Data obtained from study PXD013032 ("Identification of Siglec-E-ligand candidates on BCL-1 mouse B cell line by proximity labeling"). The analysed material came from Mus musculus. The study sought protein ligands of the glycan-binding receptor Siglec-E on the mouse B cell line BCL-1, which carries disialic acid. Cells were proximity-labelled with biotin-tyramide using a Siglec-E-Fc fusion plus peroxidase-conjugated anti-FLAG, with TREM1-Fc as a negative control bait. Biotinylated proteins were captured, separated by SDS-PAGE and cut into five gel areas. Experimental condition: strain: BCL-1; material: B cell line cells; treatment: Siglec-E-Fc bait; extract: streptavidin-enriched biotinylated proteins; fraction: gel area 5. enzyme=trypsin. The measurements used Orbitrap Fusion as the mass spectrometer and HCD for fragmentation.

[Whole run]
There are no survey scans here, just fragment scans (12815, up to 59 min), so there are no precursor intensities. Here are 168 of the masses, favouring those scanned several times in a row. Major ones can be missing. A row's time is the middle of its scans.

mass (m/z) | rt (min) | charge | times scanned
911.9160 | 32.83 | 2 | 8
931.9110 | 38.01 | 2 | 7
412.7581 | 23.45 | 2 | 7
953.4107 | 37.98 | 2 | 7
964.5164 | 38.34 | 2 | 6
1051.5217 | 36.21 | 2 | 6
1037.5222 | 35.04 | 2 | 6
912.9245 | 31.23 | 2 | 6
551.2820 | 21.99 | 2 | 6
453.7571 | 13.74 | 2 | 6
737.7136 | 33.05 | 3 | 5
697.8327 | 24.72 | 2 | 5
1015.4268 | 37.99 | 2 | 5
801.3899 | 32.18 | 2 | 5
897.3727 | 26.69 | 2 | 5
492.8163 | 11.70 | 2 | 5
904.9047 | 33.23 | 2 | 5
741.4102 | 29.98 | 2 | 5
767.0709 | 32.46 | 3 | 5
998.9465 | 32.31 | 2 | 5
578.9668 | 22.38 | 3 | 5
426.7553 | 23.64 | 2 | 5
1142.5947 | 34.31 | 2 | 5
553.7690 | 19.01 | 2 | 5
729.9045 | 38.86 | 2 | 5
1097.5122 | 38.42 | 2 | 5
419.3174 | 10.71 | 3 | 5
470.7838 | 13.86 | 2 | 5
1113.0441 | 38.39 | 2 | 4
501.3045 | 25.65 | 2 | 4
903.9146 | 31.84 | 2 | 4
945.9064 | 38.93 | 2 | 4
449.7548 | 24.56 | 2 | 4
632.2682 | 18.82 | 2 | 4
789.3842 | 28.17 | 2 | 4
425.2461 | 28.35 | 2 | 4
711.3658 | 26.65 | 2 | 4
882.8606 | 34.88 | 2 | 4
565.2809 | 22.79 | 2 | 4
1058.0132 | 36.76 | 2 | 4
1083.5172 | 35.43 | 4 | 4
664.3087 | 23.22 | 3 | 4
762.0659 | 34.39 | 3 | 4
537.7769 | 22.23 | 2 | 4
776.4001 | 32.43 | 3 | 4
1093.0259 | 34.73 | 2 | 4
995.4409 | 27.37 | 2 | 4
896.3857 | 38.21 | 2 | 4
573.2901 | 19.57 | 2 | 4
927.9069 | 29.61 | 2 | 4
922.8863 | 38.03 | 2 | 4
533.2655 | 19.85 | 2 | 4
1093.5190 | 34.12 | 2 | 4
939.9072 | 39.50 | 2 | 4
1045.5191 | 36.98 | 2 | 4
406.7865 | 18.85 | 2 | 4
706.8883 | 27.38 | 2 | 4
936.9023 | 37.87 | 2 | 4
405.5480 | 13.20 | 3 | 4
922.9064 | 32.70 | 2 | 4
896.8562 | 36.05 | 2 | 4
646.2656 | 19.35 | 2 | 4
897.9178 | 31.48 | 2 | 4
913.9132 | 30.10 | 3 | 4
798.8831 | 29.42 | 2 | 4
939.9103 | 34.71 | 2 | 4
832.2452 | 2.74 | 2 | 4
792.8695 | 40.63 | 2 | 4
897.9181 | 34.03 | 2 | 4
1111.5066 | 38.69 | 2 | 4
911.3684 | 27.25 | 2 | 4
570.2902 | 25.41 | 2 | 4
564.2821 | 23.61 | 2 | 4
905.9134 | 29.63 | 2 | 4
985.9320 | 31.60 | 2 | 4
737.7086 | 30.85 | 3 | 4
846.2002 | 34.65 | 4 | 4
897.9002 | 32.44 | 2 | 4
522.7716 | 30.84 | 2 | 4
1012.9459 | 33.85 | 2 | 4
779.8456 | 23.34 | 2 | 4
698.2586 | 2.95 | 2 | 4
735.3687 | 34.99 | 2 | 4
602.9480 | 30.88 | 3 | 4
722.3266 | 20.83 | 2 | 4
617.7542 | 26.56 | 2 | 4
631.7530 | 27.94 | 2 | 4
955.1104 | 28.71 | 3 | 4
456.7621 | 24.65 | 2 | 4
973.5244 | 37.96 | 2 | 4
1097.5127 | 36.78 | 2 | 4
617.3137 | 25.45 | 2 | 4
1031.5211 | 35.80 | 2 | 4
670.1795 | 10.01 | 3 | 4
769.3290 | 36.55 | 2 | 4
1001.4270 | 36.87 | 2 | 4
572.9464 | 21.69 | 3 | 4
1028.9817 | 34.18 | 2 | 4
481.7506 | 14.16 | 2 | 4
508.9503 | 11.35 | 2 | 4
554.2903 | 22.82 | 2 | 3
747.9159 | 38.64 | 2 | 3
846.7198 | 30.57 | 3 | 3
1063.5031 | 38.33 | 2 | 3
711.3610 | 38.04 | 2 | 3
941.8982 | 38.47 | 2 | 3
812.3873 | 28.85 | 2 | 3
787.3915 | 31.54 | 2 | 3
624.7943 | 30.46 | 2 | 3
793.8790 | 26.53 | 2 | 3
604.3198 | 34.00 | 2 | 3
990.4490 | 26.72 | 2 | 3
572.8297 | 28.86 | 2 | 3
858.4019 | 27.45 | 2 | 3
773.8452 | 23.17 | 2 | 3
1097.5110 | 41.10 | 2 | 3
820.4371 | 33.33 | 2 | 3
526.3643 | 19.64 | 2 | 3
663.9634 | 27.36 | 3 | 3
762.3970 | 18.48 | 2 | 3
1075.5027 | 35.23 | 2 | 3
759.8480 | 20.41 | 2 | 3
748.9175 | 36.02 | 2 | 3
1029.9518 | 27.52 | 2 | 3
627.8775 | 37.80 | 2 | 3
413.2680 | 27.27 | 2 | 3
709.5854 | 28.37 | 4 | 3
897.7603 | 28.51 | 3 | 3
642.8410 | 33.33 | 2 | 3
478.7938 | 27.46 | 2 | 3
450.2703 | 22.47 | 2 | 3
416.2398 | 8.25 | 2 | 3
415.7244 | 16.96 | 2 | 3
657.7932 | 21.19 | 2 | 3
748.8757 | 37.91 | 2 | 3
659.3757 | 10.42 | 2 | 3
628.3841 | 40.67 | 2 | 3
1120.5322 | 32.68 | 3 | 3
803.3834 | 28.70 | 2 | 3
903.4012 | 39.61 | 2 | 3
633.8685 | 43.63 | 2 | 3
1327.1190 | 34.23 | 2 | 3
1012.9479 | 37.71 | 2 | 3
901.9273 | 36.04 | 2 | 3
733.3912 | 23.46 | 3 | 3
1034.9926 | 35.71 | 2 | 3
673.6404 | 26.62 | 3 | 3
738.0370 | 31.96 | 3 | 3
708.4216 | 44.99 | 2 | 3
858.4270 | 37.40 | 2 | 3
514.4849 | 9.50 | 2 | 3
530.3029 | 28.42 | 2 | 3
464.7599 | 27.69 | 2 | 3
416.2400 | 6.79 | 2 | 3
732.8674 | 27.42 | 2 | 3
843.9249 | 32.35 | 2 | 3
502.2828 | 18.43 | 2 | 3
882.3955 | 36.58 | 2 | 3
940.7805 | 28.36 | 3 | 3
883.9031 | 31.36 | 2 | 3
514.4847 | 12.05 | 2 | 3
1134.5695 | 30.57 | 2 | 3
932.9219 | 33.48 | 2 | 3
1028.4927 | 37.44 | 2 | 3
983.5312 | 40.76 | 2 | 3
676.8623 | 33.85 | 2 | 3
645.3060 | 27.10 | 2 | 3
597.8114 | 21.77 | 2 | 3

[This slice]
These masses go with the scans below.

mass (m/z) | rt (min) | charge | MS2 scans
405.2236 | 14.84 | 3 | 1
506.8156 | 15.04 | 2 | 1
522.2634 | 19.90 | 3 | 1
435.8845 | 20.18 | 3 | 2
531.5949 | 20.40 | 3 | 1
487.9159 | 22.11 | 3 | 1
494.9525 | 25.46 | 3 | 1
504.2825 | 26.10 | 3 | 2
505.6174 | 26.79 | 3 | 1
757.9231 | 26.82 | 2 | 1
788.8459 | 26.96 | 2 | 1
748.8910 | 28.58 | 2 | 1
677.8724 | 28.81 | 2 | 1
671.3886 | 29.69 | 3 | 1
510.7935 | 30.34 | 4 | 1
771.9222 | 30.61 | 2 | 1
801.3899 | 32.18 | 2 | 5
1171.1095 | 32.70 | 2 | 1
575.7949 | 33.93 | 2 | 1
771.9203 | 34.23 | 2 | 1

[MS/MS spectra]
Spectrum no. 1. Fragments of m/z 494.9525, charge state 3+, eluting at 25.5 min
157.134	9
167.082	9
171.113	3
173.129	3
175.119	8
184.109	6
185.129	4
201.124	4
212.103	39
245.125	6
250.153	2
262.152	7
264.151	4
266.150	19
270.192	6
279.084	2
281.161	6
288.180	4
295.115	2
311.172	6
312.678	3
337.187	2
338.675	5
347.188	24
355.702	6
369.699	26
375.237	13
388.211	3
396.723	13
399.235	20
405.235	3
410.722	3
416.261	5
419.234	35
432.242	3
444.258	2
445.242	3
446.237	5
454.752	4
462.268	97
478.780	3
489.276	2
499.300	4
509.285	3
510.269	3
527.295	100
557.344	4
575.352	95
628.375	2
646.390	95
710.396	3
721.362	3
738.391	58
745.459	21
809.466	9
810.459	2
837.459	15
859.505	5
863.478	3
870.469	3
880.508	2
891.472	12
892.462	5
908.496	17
Peak labels:
y1+ +R 175.119
y2+ +S 262.152
y3+ +L 375.237
y4+ +S 462.268
y5+ +I 575.352
y5++ 288.180
y6+ +A 646.390
y7+ +V 745.459
y8+ +N 859.505
y9++ +P 478.780
b2+ +RL 270.192
b3+ +E 399.235
b4+ +Q 527.295
b4++ 264.151
b5++ +P 312.678
b6+ +N 738.391
b6++ 369.699
b7+ +V 837.459
b7++ 419.234
b8+ +A 908.496
b8++ 454.752
y2-NH3+ 245.125
y4-H2O+ 444.258
y4-NH3+ 445.242
y5-H2O+ 557.344
y6-H2O+ 628.375
b4-H2O+ 509.285
b4-NH3+ 510.269
b6-NH3+ 721.362
b7-NH3++ 410.722
b8-NH3+ 891.472
b8-NH3++ 446.237
a4+ 499.300
a6+ 710.396
a7+ 809.466
a8+ 880.508
prec-NH3+++ 489.276
int. AI-CO 157.134
int. VA 171.113
int. IS-CO 173.129
int. PN-CO 184.109
int. AI 185.129
int. IS 201.124
int. PN 212.103
int. PNV 311.172
Best candidate: RLEQPNVAISLSR
Estimated confidence: 0.99
Also possible: -

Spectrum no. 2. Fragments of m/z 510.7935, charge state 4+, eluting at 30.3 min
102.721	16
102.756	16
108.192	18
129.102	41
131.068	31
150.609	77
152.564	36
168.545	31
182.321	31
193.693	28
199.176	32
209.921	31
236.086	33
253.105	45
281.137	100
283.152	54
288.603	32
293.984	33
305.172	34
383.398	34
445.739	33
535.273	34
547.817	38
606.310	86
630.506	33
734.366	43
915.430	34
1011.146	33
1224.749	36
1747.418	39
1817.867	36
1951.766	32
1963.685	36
Peak labels:
y5+ 535.273
y6+ +A 606.310
y7+ +Q 734.366
b2++ +KK 129.102
b11++ 547.817
Best candidate: KKPAGPSVSELIVQAVSSS[Formyl]K
Estimated confidence: 0.15
Also possible: KKPAGPSVSELIVQAVS[Formyl]SSK (0.15); KKPAGPSVSELIVQAVSS[Formyl]SK (0.15); none of these (0.55)
These differ only in where the modification sits.

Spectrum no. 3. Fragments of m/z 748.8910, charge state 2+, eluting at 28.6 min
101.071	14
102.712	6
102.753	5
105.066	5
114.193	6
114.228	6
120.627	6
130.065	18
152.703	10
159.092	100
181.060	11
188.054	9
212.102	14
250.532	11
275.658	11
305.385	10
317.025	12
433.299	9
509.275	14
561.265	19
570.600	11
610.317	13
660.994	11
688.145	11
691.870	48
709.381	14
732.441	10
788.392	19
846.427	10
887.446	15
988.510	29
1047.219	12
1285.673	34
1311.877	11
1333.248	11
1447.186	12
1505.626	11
Peak labels:
y5+ 561.265
y7+ +NL 788.392
y8+ +V 887.446
y9+ +T 988.510
y12+ +PSL 1285.673
y13++ +P 691.870
b3+ +GGP 212.102
b6+ +PSL 509.275
b7+ +T 610.317
b8+ +V 709.381
Best candidate: GGPPSLTVNLGEEAR
Estimated confidence: 0.90
Also possible: -

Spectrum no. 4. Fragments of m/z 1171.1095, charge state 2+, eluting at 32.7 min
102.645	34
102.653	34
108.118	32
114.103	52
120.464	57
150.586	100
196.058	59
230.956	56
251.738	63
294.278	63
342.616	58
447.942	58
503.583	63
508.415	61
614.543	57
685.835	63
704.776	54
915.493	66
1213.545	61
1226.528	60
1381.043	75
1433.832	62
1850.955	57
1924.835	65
Peak labels:
b15+ 1850.955
Best candidate: RWFVEVEGTVKAYVWDNNK via the M+1 peak
Estimated confidence: 0.30
Also possible: none of these (0.70)

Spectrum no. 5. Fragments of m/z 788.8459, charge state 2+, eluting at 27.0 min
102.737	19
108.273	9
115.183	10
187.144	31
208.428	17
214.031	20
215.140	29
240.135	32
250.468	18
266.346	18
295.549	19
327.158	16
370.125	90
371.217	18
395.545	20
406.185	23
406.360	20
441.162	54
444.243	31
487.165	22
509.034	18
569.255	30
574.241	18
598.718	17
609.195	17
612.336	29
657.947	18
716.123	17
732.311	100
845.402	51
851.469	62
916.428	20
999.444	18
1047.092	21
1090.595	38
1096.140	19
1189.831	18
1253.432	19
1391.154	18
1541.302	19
Peak labels:
y3+ +C[Carbamidomethyl]AR 406.185
y4+ +Y 569.255
b2+ +LT 215.140
b5+ +S[Formyl]ED 574.241
b7+ +SA 732.311
b8+ +I 845.402
a2+ 187.144
Best candidate: LTS[Formyl]EDSAIYYC[Carbamidomethyl]AR
Estimated confidence: 0.35
Also possible: LTS[Formyl]EDSALYYC[Carbamidomethyl]AR (0.35); [Formyl]-LTSEDSAIYYC[Carbamidomethyl]AR (0.15); none of these (0.15)

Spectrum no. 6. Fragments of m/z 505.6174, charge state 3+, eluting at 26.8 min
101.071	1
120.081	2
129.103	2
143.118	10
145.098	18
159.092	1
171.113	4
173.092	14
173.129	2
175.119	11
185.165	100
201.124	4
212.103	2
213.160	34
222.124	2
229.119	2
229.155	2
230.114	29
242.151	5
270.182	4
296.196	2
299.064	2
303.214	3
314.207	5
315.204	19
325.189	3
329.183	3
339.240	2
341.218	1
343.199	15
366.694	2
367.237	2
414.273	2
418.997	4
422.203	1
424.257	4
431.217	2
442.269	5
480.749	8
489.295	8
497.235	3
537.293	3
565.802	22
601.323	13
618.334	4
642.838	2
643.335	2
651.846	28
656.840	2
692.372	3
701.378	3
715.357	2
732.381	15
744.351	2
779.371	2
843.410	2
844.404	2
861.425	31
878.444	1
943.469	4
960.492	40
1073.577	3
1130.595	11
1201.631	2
Peak labels:
y1+ +R 175.119
y2+ +K 303.214
y3+ +W 489.295
y4+ +E 618.334
y5+ +N 732.381
y5++ 366.694
y6+ +E 861.425
y6++ 431.217
y7+ +V 960.492
y7++ 480.749
y8+ +I 1073.577
y8++ 537.293
y9+ +G 1130.595
y9++ 565.802
y10+ +A 1201.631
y10++ 601.323
y11++ +T 651.846
y12++ +V 701.378
b2+ +LV 213.160
b3+ +T 314.207
b5+ +AG 442.269
y5-NH3+ 715.357
y6-H2O+ 843.410
y6-NH3+ 844.404
y7-NH3+ 943.469
y11-H2O++ 642.838
y11-NH3++ 643.335
y12-H2O++ 692.372
b3-H2O+ 296.196
b4-H2O+ 367.237
b5-H2O+ 424.257
a2+ 185.165
a5+ 414.273
int. GI-CO 143.118
int. TA-CO 145.098
int. GI 171.113
int. TA 173.092
int. VT-CO 173.129
int. VT 201.124
int. TAG-H2O 212.103
int. VE 229.119
int. TAG 230.114
int. AGI 242.151
int. GIV 270.182
int. VTAG 329.183
int. AGIV 341.218
int. TAGI 343.199
Imm-W 159.092
Best candidate: LVTAGIVENEWKR
Estimated confidence: 0.99
Also possible: -

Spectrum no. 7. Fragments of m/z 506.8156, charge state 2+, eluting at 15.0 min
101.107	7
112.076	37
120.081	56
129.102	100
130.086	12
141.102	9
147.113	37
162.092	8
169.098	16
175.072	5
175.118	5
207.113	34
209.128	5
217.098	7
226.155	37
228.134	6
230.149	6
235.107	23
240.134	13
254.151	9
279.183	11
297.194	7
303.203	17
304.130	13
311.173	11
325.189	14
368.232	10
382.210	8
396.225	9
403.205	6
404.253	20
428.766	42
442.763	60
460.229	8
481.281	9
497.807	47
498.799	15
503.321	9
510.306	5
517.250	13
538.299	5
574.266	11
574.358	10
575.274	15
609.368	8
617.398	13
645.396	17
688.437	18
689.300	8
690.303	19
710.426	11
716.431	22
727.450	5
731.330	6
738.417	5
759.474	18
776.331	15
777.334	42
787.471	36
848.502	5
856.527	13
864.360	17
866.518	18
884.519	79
Peak labels:
y1+ +K 147.113
y2+ +K[Formyl] 303.203
y3+ +T 404.253
y4+ +V 503.321
y5+ +A 574.358
y6+ +A 645.396
y7+ +A 716.431
y8+ +A 787.471
y9+ +P 884.519
y9++ 442.763
b2+ +KP 226.155
b3+ +A 297.194
b4+ +A 368.232
b6+ +AA 510.306
b7+ +V 609.368
b8+ +T 710.426
b9+ +K[Formyl] 866.518
y1-H2O+ 129.102
y1-NH3+ 130.086
b2-NH3+ 209.128
b3-H2O+ 279.183
b9-H2O+ 848.502
a1+ 101.107
prec-H2O++ 497.807
int. PA-CO 141.102
int. PA 169.098
int. PAA 240.134
int. PAAA 311.173
int. PAAAA 382.210
int. PAAAAV 481.281
Best candidate: KPAAAAVTK[Formyl]K
Estimated confidence: 0.85
Also possible: KPAAAAVT[Formyl]KK (0.05)
These differ only in where the modification sits.

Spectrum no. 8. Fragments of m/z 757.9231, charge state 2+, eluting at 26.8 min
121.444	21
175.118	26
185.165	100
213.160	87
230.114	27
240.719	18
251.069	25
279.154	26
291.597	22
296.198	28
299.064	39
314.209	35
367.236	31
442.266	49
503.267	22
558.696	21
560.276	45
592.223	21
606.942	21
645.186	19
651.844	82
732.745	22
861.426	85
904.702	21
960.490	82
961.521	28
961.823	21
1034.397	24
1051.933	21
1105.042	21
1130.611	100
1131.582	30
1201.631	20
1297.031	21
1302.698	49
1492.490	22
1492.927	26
The same neutral mass as scan 6, in a different charge state and at about the same time. The peaks in common include that scan's b3+, b5+, y1+, y6+, y7+, y9+, y10+ and y11++.
Peak labels:
y1+ +R 175.118
y6+ 861.426
y7+ +V 960.490
y9+ +GI 1130.611
y10+ +A 1201.631
y11+ +T 1302.698
y11++ 651.844
b2+ +LV 213.160
b3+ +T 314.209
b5+ +AG 442.266
b3-H2O+ 296.198
b4-H2O+ 367.236
a2+ 185.165
int. TAG 230.114
Best candidate: LVTAGIVENEWKR
Estimated confidence: 0.99
Also possible: -

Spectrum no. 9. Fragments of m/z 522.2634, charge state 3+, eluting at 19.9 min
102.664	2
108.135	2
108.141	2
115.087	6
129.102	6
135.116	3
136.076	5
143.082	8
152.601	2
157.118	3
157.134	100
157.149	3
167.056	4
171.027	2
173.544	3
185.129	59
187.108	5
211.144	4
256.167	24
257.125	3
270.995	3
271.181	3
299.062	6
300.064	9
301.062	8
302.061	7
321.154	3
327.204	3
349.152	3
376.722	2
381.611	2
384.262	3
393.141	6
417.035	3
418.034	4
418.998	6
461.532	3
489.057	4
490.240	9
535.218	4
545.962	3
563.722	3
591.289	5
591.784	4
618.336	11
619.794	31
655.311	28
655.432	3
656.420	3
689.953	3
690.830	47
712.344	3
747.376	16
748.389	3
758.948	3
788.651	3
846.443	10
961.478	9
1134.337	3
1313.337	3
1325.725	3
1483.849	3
Peak labels:
y4+ 490.240
y5+ +K 618.336
y6+ +E 747.376
y7+ +V 846.443
y8+ +D 961.478
y10++ +GY 591.289
y11++ +G 619.794
y12++ +A 655.311
y13++ +A 690.830
b2+ +AL 185.129
b3+ +A 256.167
b4+ +A 327.204
a2+ 157.134
int. AA-CO 115.087
int. AA 143.082
int. AAGG 257.125
int. AGGY 349.152
int. GGYD 393.141
Imm-Y 136.076
Best candidate: ALAAGGYDVEKNNSR
Estimated confidence: 0.99
Also possible: -

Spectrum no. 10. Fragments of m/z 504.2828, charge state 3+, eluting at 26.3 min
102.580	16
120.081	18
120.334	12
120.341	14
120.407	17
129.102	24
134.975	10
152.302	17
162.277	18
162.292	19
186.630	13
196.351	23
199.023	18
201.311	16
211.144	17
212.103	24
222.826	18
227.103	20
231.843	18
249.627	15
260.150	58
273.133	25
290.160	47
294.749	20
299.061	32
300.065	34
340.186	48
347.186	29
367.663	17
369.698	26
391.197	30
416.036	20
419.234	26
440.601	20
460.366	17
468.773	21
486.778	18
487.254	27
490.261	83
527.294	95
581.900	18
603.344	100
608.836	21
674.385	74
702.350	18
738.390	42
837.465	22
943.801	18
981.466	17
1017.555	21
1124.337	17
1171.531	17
Peak labels:
y4+ 490.261
y5+ +I 603.344
y6+ +A 674.385
b4+ 527.294
b6+ +PN 738.390
b6++ 369.698
b7+ +V 837.465
b7++ 419.234
Best candidate: RLEQPNVAIS[Formyl]LSR
Estimated confidence: 0.20
Also possible: RLEQPNVAISLS[Formyl]R (0.20); none of these (0.60)
These differ only in where the modification sits.

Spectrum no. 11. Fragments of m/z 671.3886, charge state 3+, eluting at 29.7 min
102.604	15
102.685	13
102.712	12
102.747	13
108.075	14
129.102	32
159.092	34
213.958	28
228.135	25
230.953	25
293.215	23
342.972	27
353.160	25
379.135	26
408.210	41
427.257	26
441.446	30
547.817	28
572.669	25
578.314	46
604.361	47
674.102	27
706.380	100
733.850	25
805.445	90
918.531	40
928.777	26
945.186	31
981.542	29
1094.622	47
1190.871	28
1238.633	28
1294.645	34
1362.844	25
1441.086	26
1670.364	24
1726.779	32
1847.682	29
Peak labels:
y4+ 408.210
y6+ +AV 578.314
y7+ +Q 706.380
y8+ +V 805.445
y9+ +I 918.531
b2++ +KK 129.102
b10+ 981.542
b11+ +L 1094.622
b11++ 547.817
b12++ +I 604.361
int. VQ 228.135
Best candidate: KKPAGPSVSELIVQAVSSSK
Estimated confidence: 0.90
Also possible: -

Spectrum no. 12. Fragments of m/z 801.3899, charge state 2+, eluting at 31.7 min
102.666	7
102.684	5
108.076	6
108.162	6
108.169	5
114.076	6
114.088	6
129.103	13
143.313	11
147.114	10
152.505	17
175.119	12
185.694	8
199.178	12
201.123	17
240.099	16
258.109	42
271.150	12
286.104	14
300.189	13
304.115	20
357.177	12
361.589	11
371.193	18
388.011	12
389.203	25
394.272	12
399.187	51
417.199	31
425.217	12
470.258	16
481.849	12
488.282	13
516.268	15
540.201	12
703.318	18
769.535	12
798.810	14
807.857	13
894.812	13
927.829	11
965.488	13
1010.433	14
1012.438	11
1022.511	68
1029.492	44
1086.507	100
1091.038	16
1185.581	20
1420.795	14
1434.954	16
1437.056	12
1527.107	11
Peak labels:
y1+ +R 175.119
y5+ 703.318
y8+ +PTQ 1029.492
y9+ +G 1086.507
y10+ +V 1185.581
b3+ +[Formyl]-TSS 304.115
b4+ +L 417.199
b5+ +V 516.268
y8-CH4SO+ 965.488
y9-CH4SO+ 1022.511
b3-H2O+ 286.104
b4-H2O+ 399.187
a4+ 389.203
Best candidate: [Formyl]-TSSLVGPTQSFFM[Oxidation]R
Estimated confidence: 0.25
Also possible: none of these (0.75)

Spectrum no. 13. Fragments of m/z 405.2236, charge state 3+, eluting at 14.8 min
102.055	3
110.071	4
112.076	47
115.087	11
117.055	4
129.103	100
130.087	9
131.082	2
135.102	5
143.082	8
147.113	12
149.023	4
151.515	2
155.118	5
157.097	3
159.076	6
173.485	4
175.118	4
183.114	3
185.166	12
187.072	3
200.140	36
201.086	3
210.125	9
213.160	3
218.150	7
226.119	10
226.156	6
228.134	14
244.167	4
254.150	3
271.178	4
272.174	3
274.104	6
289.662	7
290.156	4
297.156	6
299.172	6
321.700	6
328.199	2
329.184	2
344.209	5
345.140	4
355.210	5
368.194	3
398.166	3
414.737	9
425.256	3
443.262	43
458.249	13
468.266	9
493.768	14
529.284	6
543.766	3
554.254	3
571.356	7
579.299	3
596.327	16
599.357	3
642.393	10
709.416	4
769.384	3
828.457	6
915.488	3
Peak labels:
y1+ +K 147.113
y2+ +A 218.150
y4+ +PQ 443.262
y5+ +K 571.356
y6+ +A 642.393
y6++ 321.700
y8+ +GE 828.457
y8++ 414.737
y9+ +S 915.488
y9++ 458.249
y10++ +A 493.768
y11++ +A 529.284
b2+ +K[Formyl]A 228.134
b3+ +A 299.172
y1-NH3+ 130.087
y3-H2O+ 328.199
y3-NH3+ 329.184
b2-H2O+ 210.125
b4-H2O+ 368.194
b6-H2O+ 554.254
a1+ 129.103
a2+ 200.140
a3+ 271.178
int. AA-CO 115.087
int. AS-CO 131.082
int. AA 143.082
int. AS 159.076
int. GE 187.072
int. EA 201.086
int. PQ 226.119
int. KP 226.156
int. SGE 274.104
int. PQA 297.156
int. ASGE 345.140
Imm-E 102.055
Best candidate: K[Formyl]AASGEAKPQAK
Estimated confidence: 0.60
Also possible: [Formyl]-KAASGEAKPQAK (0.30)
These differ only in where the modification sits.

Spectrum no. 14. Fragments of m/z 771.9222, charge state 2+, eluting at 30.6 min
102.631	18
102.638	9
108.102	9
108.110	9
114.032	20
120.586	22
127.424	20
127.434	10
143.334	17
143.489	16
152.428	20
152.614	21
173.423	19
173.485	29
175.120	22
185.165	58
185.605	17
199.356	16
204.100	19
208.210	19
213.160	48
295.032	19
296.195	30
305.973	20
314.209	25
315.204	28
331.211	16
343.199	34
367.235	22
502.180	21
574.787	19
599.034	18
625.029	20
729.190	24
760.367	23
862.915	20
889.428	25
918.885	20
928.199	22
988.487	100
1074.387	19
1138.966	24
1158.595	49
Against scan 8, this peptide measures about 28.00 Da heavier. The peaks in common include that scan's b2+, b3+ and y1+. Moved by the same mass: scan 8's y6+ to 889.428, y7+ to 988.487, y9+ to 1158.595.
Peak labels:
y1+ +R 175.120
y2+ +K[Formyl] 331.211
y6+ 889.428
y7+ +V 988.487
y9+ +GI 1158.595
b2+ +LV 213.160
b3+ +T 314.209
b3-H2O+ 296.195
b4-H2O+ 367.235
a2+ 185.165
int. TAGI 343.199
Best candidate: LVTAGIVENEWK[Formyl]R
Estimated confidence: 0.90
Also possible: -

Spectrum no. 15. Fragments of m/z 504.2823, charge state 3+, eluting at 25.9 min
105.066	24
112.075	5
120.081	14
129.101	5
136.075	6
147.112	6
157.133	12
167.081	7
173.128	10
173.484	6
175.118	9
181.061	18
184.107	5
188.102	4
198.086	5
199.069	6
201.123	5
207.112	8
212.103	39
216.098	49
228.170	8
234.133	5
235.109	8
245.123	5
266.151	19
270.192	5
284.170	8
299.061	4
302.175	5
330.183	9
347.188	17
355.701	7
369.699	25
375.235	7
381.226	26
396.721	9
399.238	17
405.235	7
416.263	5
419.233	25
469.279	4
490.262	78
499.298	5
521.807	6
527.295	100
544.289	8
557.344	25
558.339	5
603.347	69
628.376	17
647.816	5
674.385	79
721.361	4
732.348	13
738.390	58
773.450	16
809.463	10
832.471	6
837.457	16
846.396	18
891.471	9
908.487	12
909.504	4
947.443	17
Against scan 1, the neutral mass is about 27.99 Da heavier. The peaks in common include that scan's b4+, b6+, b6++, b7+, b7++, b8+, y1+ and y3+. Shifted by that mass, divided by the ion's charge: that scan's y4+ to 490.262, y5+ to 603.347, y5++ to 302.175, y6+ to 674.385, y7+ to 773.450.
Peak labels:
y1+ +R 175.118
y3+ +LS 375.235
y4+ +S[Formyl] 490.262
y5+ +I 603.347
y5++ 302.175
y6+ +A 674.385
y7+ +V 773.450
b2+ +RL 270.192
b3+ +E 399.238
b4+ +Q 527.295
b6+ +PN 738.390
b6++ 369.699
b7+ +V 837.457
b7++ 419.233
b8+ +A 908.487
y2-NH3+ 245.123
b3-H2O+ 381.226
b6-NH3+ 721.361
b8-NH3+ 891.471
a4+ 499.298
a7+ 809.463
int. LS-CO 173.128
int. PN-CO 184.107
int. LS 201.123
int. PN 212.103
Best candidate: RLEQPNVAIS[Formyl]LSR
Estimated confidence: 0.90
Also possible: -

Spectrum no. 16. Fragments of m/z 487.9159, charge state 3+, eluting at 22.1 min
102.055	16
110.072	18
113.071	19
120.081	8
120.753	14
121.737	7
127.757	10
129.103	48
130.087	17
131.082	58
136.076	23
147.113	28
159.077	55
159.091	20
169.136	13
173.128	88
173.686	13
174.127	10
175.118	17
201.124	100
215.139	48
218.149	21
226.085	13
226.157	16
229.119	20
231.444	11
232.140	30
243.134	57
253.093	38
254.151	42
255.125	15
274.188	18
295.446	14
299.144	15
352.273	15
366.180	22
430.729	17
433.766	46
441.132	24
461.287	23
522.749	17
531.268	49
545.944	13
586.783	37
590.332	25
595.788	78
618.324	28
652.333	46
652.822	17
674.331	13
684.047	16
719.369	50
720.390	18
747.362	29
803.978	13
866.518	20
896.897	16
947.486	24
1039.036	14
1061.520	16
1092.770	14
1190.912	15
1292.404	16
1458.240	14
Peak labels:
y1+ +R 175.118
y2+ +G 232.140
y4+ +TK 461.287
y5+ +E 590.332
y6+ +E 719.369
y8+ +S[Formyl]L 947.486
y9+ +N 1061.520
y9++ 531.268
y10++ +E 595.788
y11++ +L 652.333
b2+ +AS 159.077
y9-NH3++ 522.749
y10-H2O++ 586.783
b3-H2O+ 254.151
a2+ 131.082
Imm-E 102.055
Best candidate: ASLENS[Formyl]LEETKGR
Estimated confidence: 0.65
Also possible: ASLENSLEET[Formyl]KGR (0.10); none of these (0.25)
These differ only in where the modification sits.

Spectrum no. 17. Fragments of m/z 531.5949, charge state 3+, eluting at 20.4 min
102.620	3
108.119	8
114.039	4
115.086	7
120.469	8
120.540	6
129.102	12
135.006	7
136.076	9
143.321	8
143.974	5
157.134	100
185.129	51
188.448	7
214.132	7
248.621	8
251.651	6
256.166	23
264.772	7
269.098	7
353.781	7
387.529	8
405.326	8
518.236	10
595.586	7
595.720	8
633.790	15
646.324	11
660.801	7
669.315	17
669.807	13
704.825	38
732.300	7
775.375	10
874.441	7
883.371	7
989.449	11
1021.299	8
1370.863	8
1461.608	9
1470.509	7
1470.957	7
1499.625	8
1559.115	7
Relative to scan 9, this peptide measures about 27.99 Da heavier. Shared peaks include that scan's b2+ and b3+. Shifted by that mass, divided by the ion's charge: scan 9's y4+ to 518.236, y5+ to 646.324, y6+ to 775.375, y7+ to 874.441, y11++ to 633.790.
Peak labels:
y4+ 518.236
y5+ +K 646.324
y6+ +E 775.375
y7+ +V 874.441
y8+ +D 989.449
y11++ +GGY 633.790
y12++ +A 669.315
y13++ +A 704.825
b2+ +AL 185.129
b3+ +A 256.166
y12-NH3++ 660.801
a2+ 157.134
Imm-Y 136.076
Best candidate: ALAAGGYDVEKNNS[Formyl]R
Estimated confidence: 0.85
Also possible: none of these (0.15)

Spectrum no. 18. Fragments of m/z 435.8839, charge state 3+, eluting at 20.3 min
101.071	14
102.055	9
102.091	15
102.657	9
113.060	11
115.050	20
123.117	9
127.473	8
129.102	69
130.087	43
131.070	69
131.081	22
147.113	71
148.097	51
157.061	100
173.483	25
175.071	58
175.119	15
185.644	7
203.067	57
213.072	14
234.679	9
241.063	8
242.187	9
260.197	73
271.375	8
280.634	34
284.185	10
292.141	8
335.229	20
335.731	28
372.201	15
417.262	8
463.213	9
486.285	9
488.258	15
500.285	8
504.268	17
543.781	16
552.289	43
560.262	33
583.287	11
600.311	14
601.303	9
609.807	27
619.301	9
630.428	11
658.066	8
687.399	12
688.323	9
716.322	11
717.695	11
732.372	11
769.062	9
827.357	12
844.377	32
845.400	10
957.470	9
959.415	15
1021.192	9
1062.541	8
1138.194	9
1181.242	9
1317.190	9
Peak labels:
y1+ +K 147.113
y2+ +L 260.197
y4+ +S[Formyl]E 504.268
y5+ +D 619.301
y6+ +L 732.372
y8++ +SR 488.258
y9++ +Q 552.289
y10++ +D 609.807
b2+ +SD 203.067
y1-H2O+ 129.102
y1-NH3+ 130.087
y2-H2O+ 242.187
y9-NH3++ 543.781
a2+ 175.071
int. QSR 372.201
Imm-Q 101.071
Imm-E 102.055
Best candidate: SDQSRLDS[Formyl]ELK
Estimated confidence: 0.90
Also possible: -

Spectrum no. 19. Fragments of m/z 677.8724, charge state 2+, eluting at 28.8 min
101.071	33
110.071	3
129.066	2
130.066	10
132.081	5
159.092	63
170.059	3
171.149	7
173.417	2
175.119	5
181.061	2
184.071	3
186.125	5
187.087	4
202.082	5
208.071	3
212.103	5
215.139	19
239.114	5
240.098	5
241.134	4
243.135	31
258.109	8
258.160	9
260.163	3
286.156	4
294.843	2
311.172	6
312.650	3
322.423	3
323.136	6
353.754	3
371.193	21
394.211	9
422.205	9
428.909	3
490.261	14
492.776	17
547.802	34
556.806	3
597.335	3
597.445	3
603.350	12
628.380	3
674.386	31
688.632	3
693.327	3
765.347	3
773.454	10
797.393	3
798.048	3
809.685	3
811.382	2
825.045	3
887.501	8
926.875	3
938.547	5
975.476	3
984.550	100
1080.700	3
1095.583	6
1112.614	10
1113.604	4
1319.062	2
Peak labels:
y1+ +R 175.119
y4+ +S[Formyl]LS 490.261
y5+ +I 603.350
y6+ +A 674.386
y7+ +V 773.454
y8+ +N 887.501
y9+ +P 984.550
y9++ 492.776
y10+ +Q 1112.614
y10++ 556.806
b2+ +LE 243.135
b3+ +Q 371.193
y10-NH3+ 1095.583
y10-H2O++ 547.802
a2+ 215.139
int. PN 212.103
int. EQ-H2O 240.098
int. EQ 258.109
int. PNV 311.172
Imm-Q 101.071
Best candidate: LEQPNVAIS[Formyl]LSR
Estimated confidence: 0.45
Also possible: LEQPNVAISLS[Formyl]R (0.45)
These differ only in where the modification sits.

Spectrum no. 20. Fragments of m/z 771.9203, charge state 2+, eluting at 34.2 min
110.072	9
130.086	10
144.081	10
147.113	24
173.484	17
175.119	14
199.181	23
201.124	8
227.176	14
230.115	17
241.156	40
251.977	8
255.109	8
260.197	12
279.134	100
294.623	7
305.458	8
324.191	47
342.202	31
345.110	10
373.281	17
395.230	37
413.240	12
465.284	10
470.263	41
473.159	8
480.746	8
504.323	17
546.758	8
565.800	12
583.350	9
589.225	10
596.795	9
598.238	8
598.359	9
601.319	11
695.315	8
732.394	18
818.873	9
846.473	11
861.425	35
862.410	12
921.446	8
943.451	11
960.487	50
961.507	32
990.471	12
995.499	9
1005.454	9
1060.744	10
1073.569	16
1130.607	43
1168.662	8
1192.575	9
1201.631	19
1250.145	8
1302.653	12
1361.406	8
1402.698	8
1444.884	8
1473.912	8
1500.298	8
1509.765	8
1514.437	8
Compared with scan 8, the neutral mass is about 27.99 Da heavier. Recurring here: that scan's y1+, y6+, y7+, y9+ and y10+. Shifted by that mass: scan 8's b2+ to 241.156, b3+ to 342.202, b5+ to 470.263.
Peak labels:
y1+ +R 175.119
y6+ 861.425
y7+ +V 960.487
y7++ 480.746
y8+ +I 1073.569
y9+ +G 1130.607
y9++ 565.800
y10+ +A 1201.631
y10++ 601.319
b2+ +[Formyl]-LV 241.156
b3+ +T 342.202
b4+ +A 413.240
b5+ +G 470.263
b6+ +I 583.350
y7-NH3+ 943.451
b3-H2O+ 324.191
b4-H2O+ 395.230
int. VT 201.124
int. TAG 230.115
Best candidate: [Formyl]-LVTAGIVENEWKR
Estimated confidence: 0.90
Also possible: -

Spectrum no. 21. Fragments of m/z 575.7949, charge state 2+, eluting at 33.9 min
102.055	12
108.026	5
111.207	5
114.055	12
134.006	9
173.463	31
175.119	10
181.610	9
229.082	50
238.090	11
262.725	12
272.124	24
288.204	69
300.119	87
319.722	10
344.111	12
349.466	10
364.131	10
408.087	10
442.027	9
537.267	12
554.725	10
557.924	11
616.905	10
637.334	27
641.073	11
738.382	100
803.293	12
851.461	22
Peak labels:
y1+ +R 175.119
y2+ +L 288.204
y5+ +YAD 637.334
y6+ +T 738.382
y7+ +I 851.461
b1+ +[Acetyl]-A 114.055
b2+ +D 229.082
b3+ +A 300.119
a3+ 272.124
Best candidate: [Acetyl]-ADAITYADLR
Estimated confidence: 0.99
Also possible: -

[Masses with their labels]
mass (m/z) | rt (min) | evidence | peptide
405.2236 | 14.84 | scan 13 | K[Formyl]AASGEAKPQAK (site uncertain)
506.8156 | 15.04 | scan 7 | KPAAAAVTK[Formyl]K (site uncertain)
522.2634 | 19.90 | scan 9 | ALAAGGYDVEKNNSR
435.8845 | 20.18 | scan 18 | SDQSRLDS[Formyl]ELK
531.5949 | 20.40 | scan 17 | ALAAGGYDVEKNNS[Formyl]R
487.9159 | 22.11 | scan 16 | ASLENS[Formyl]LEETKGR (uncertain)
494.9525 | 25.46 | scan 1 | RLEQPNVAISLSR
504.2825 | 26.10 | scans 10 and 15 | RLEQPNVAIS[Formyl]LSR
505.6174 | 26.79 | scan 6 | LVTAGIVENEWKR
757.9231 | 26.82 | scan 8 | LVTAGIVENEWKR
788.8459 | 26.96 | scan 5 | LTS[Formyl]EDSAIYYC[Carbamidomethyl]AR (site uncertain)
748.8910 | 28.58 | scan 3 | GGPPSLTVNLGEEAR
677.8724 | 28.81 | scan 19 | LEQPNVAIS[Formyl]LSR (site uncertain)
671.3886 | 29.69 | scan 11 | KKPAGPSVSELIVQAVSSSK
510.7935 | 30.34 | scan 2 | KKPAGPSVSELIVQAVSSS[Formyl]K (only a guess)
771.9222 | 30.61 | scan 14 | LVTAGIVENEWK[Formyl]R
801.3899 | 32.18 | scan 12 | [Formyl]-TSSLVGPTQSFFM[Oxidation]R (only a guess)
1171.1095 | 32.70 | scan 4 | RWFVEVEGTVKAYVWDNNK via the M+1 peak (only a guess)
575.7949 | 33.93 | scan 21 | [Acetyl]-ADAITYADLR
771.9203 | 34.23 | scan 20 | [Formyl]-LVTAGIVENEWKR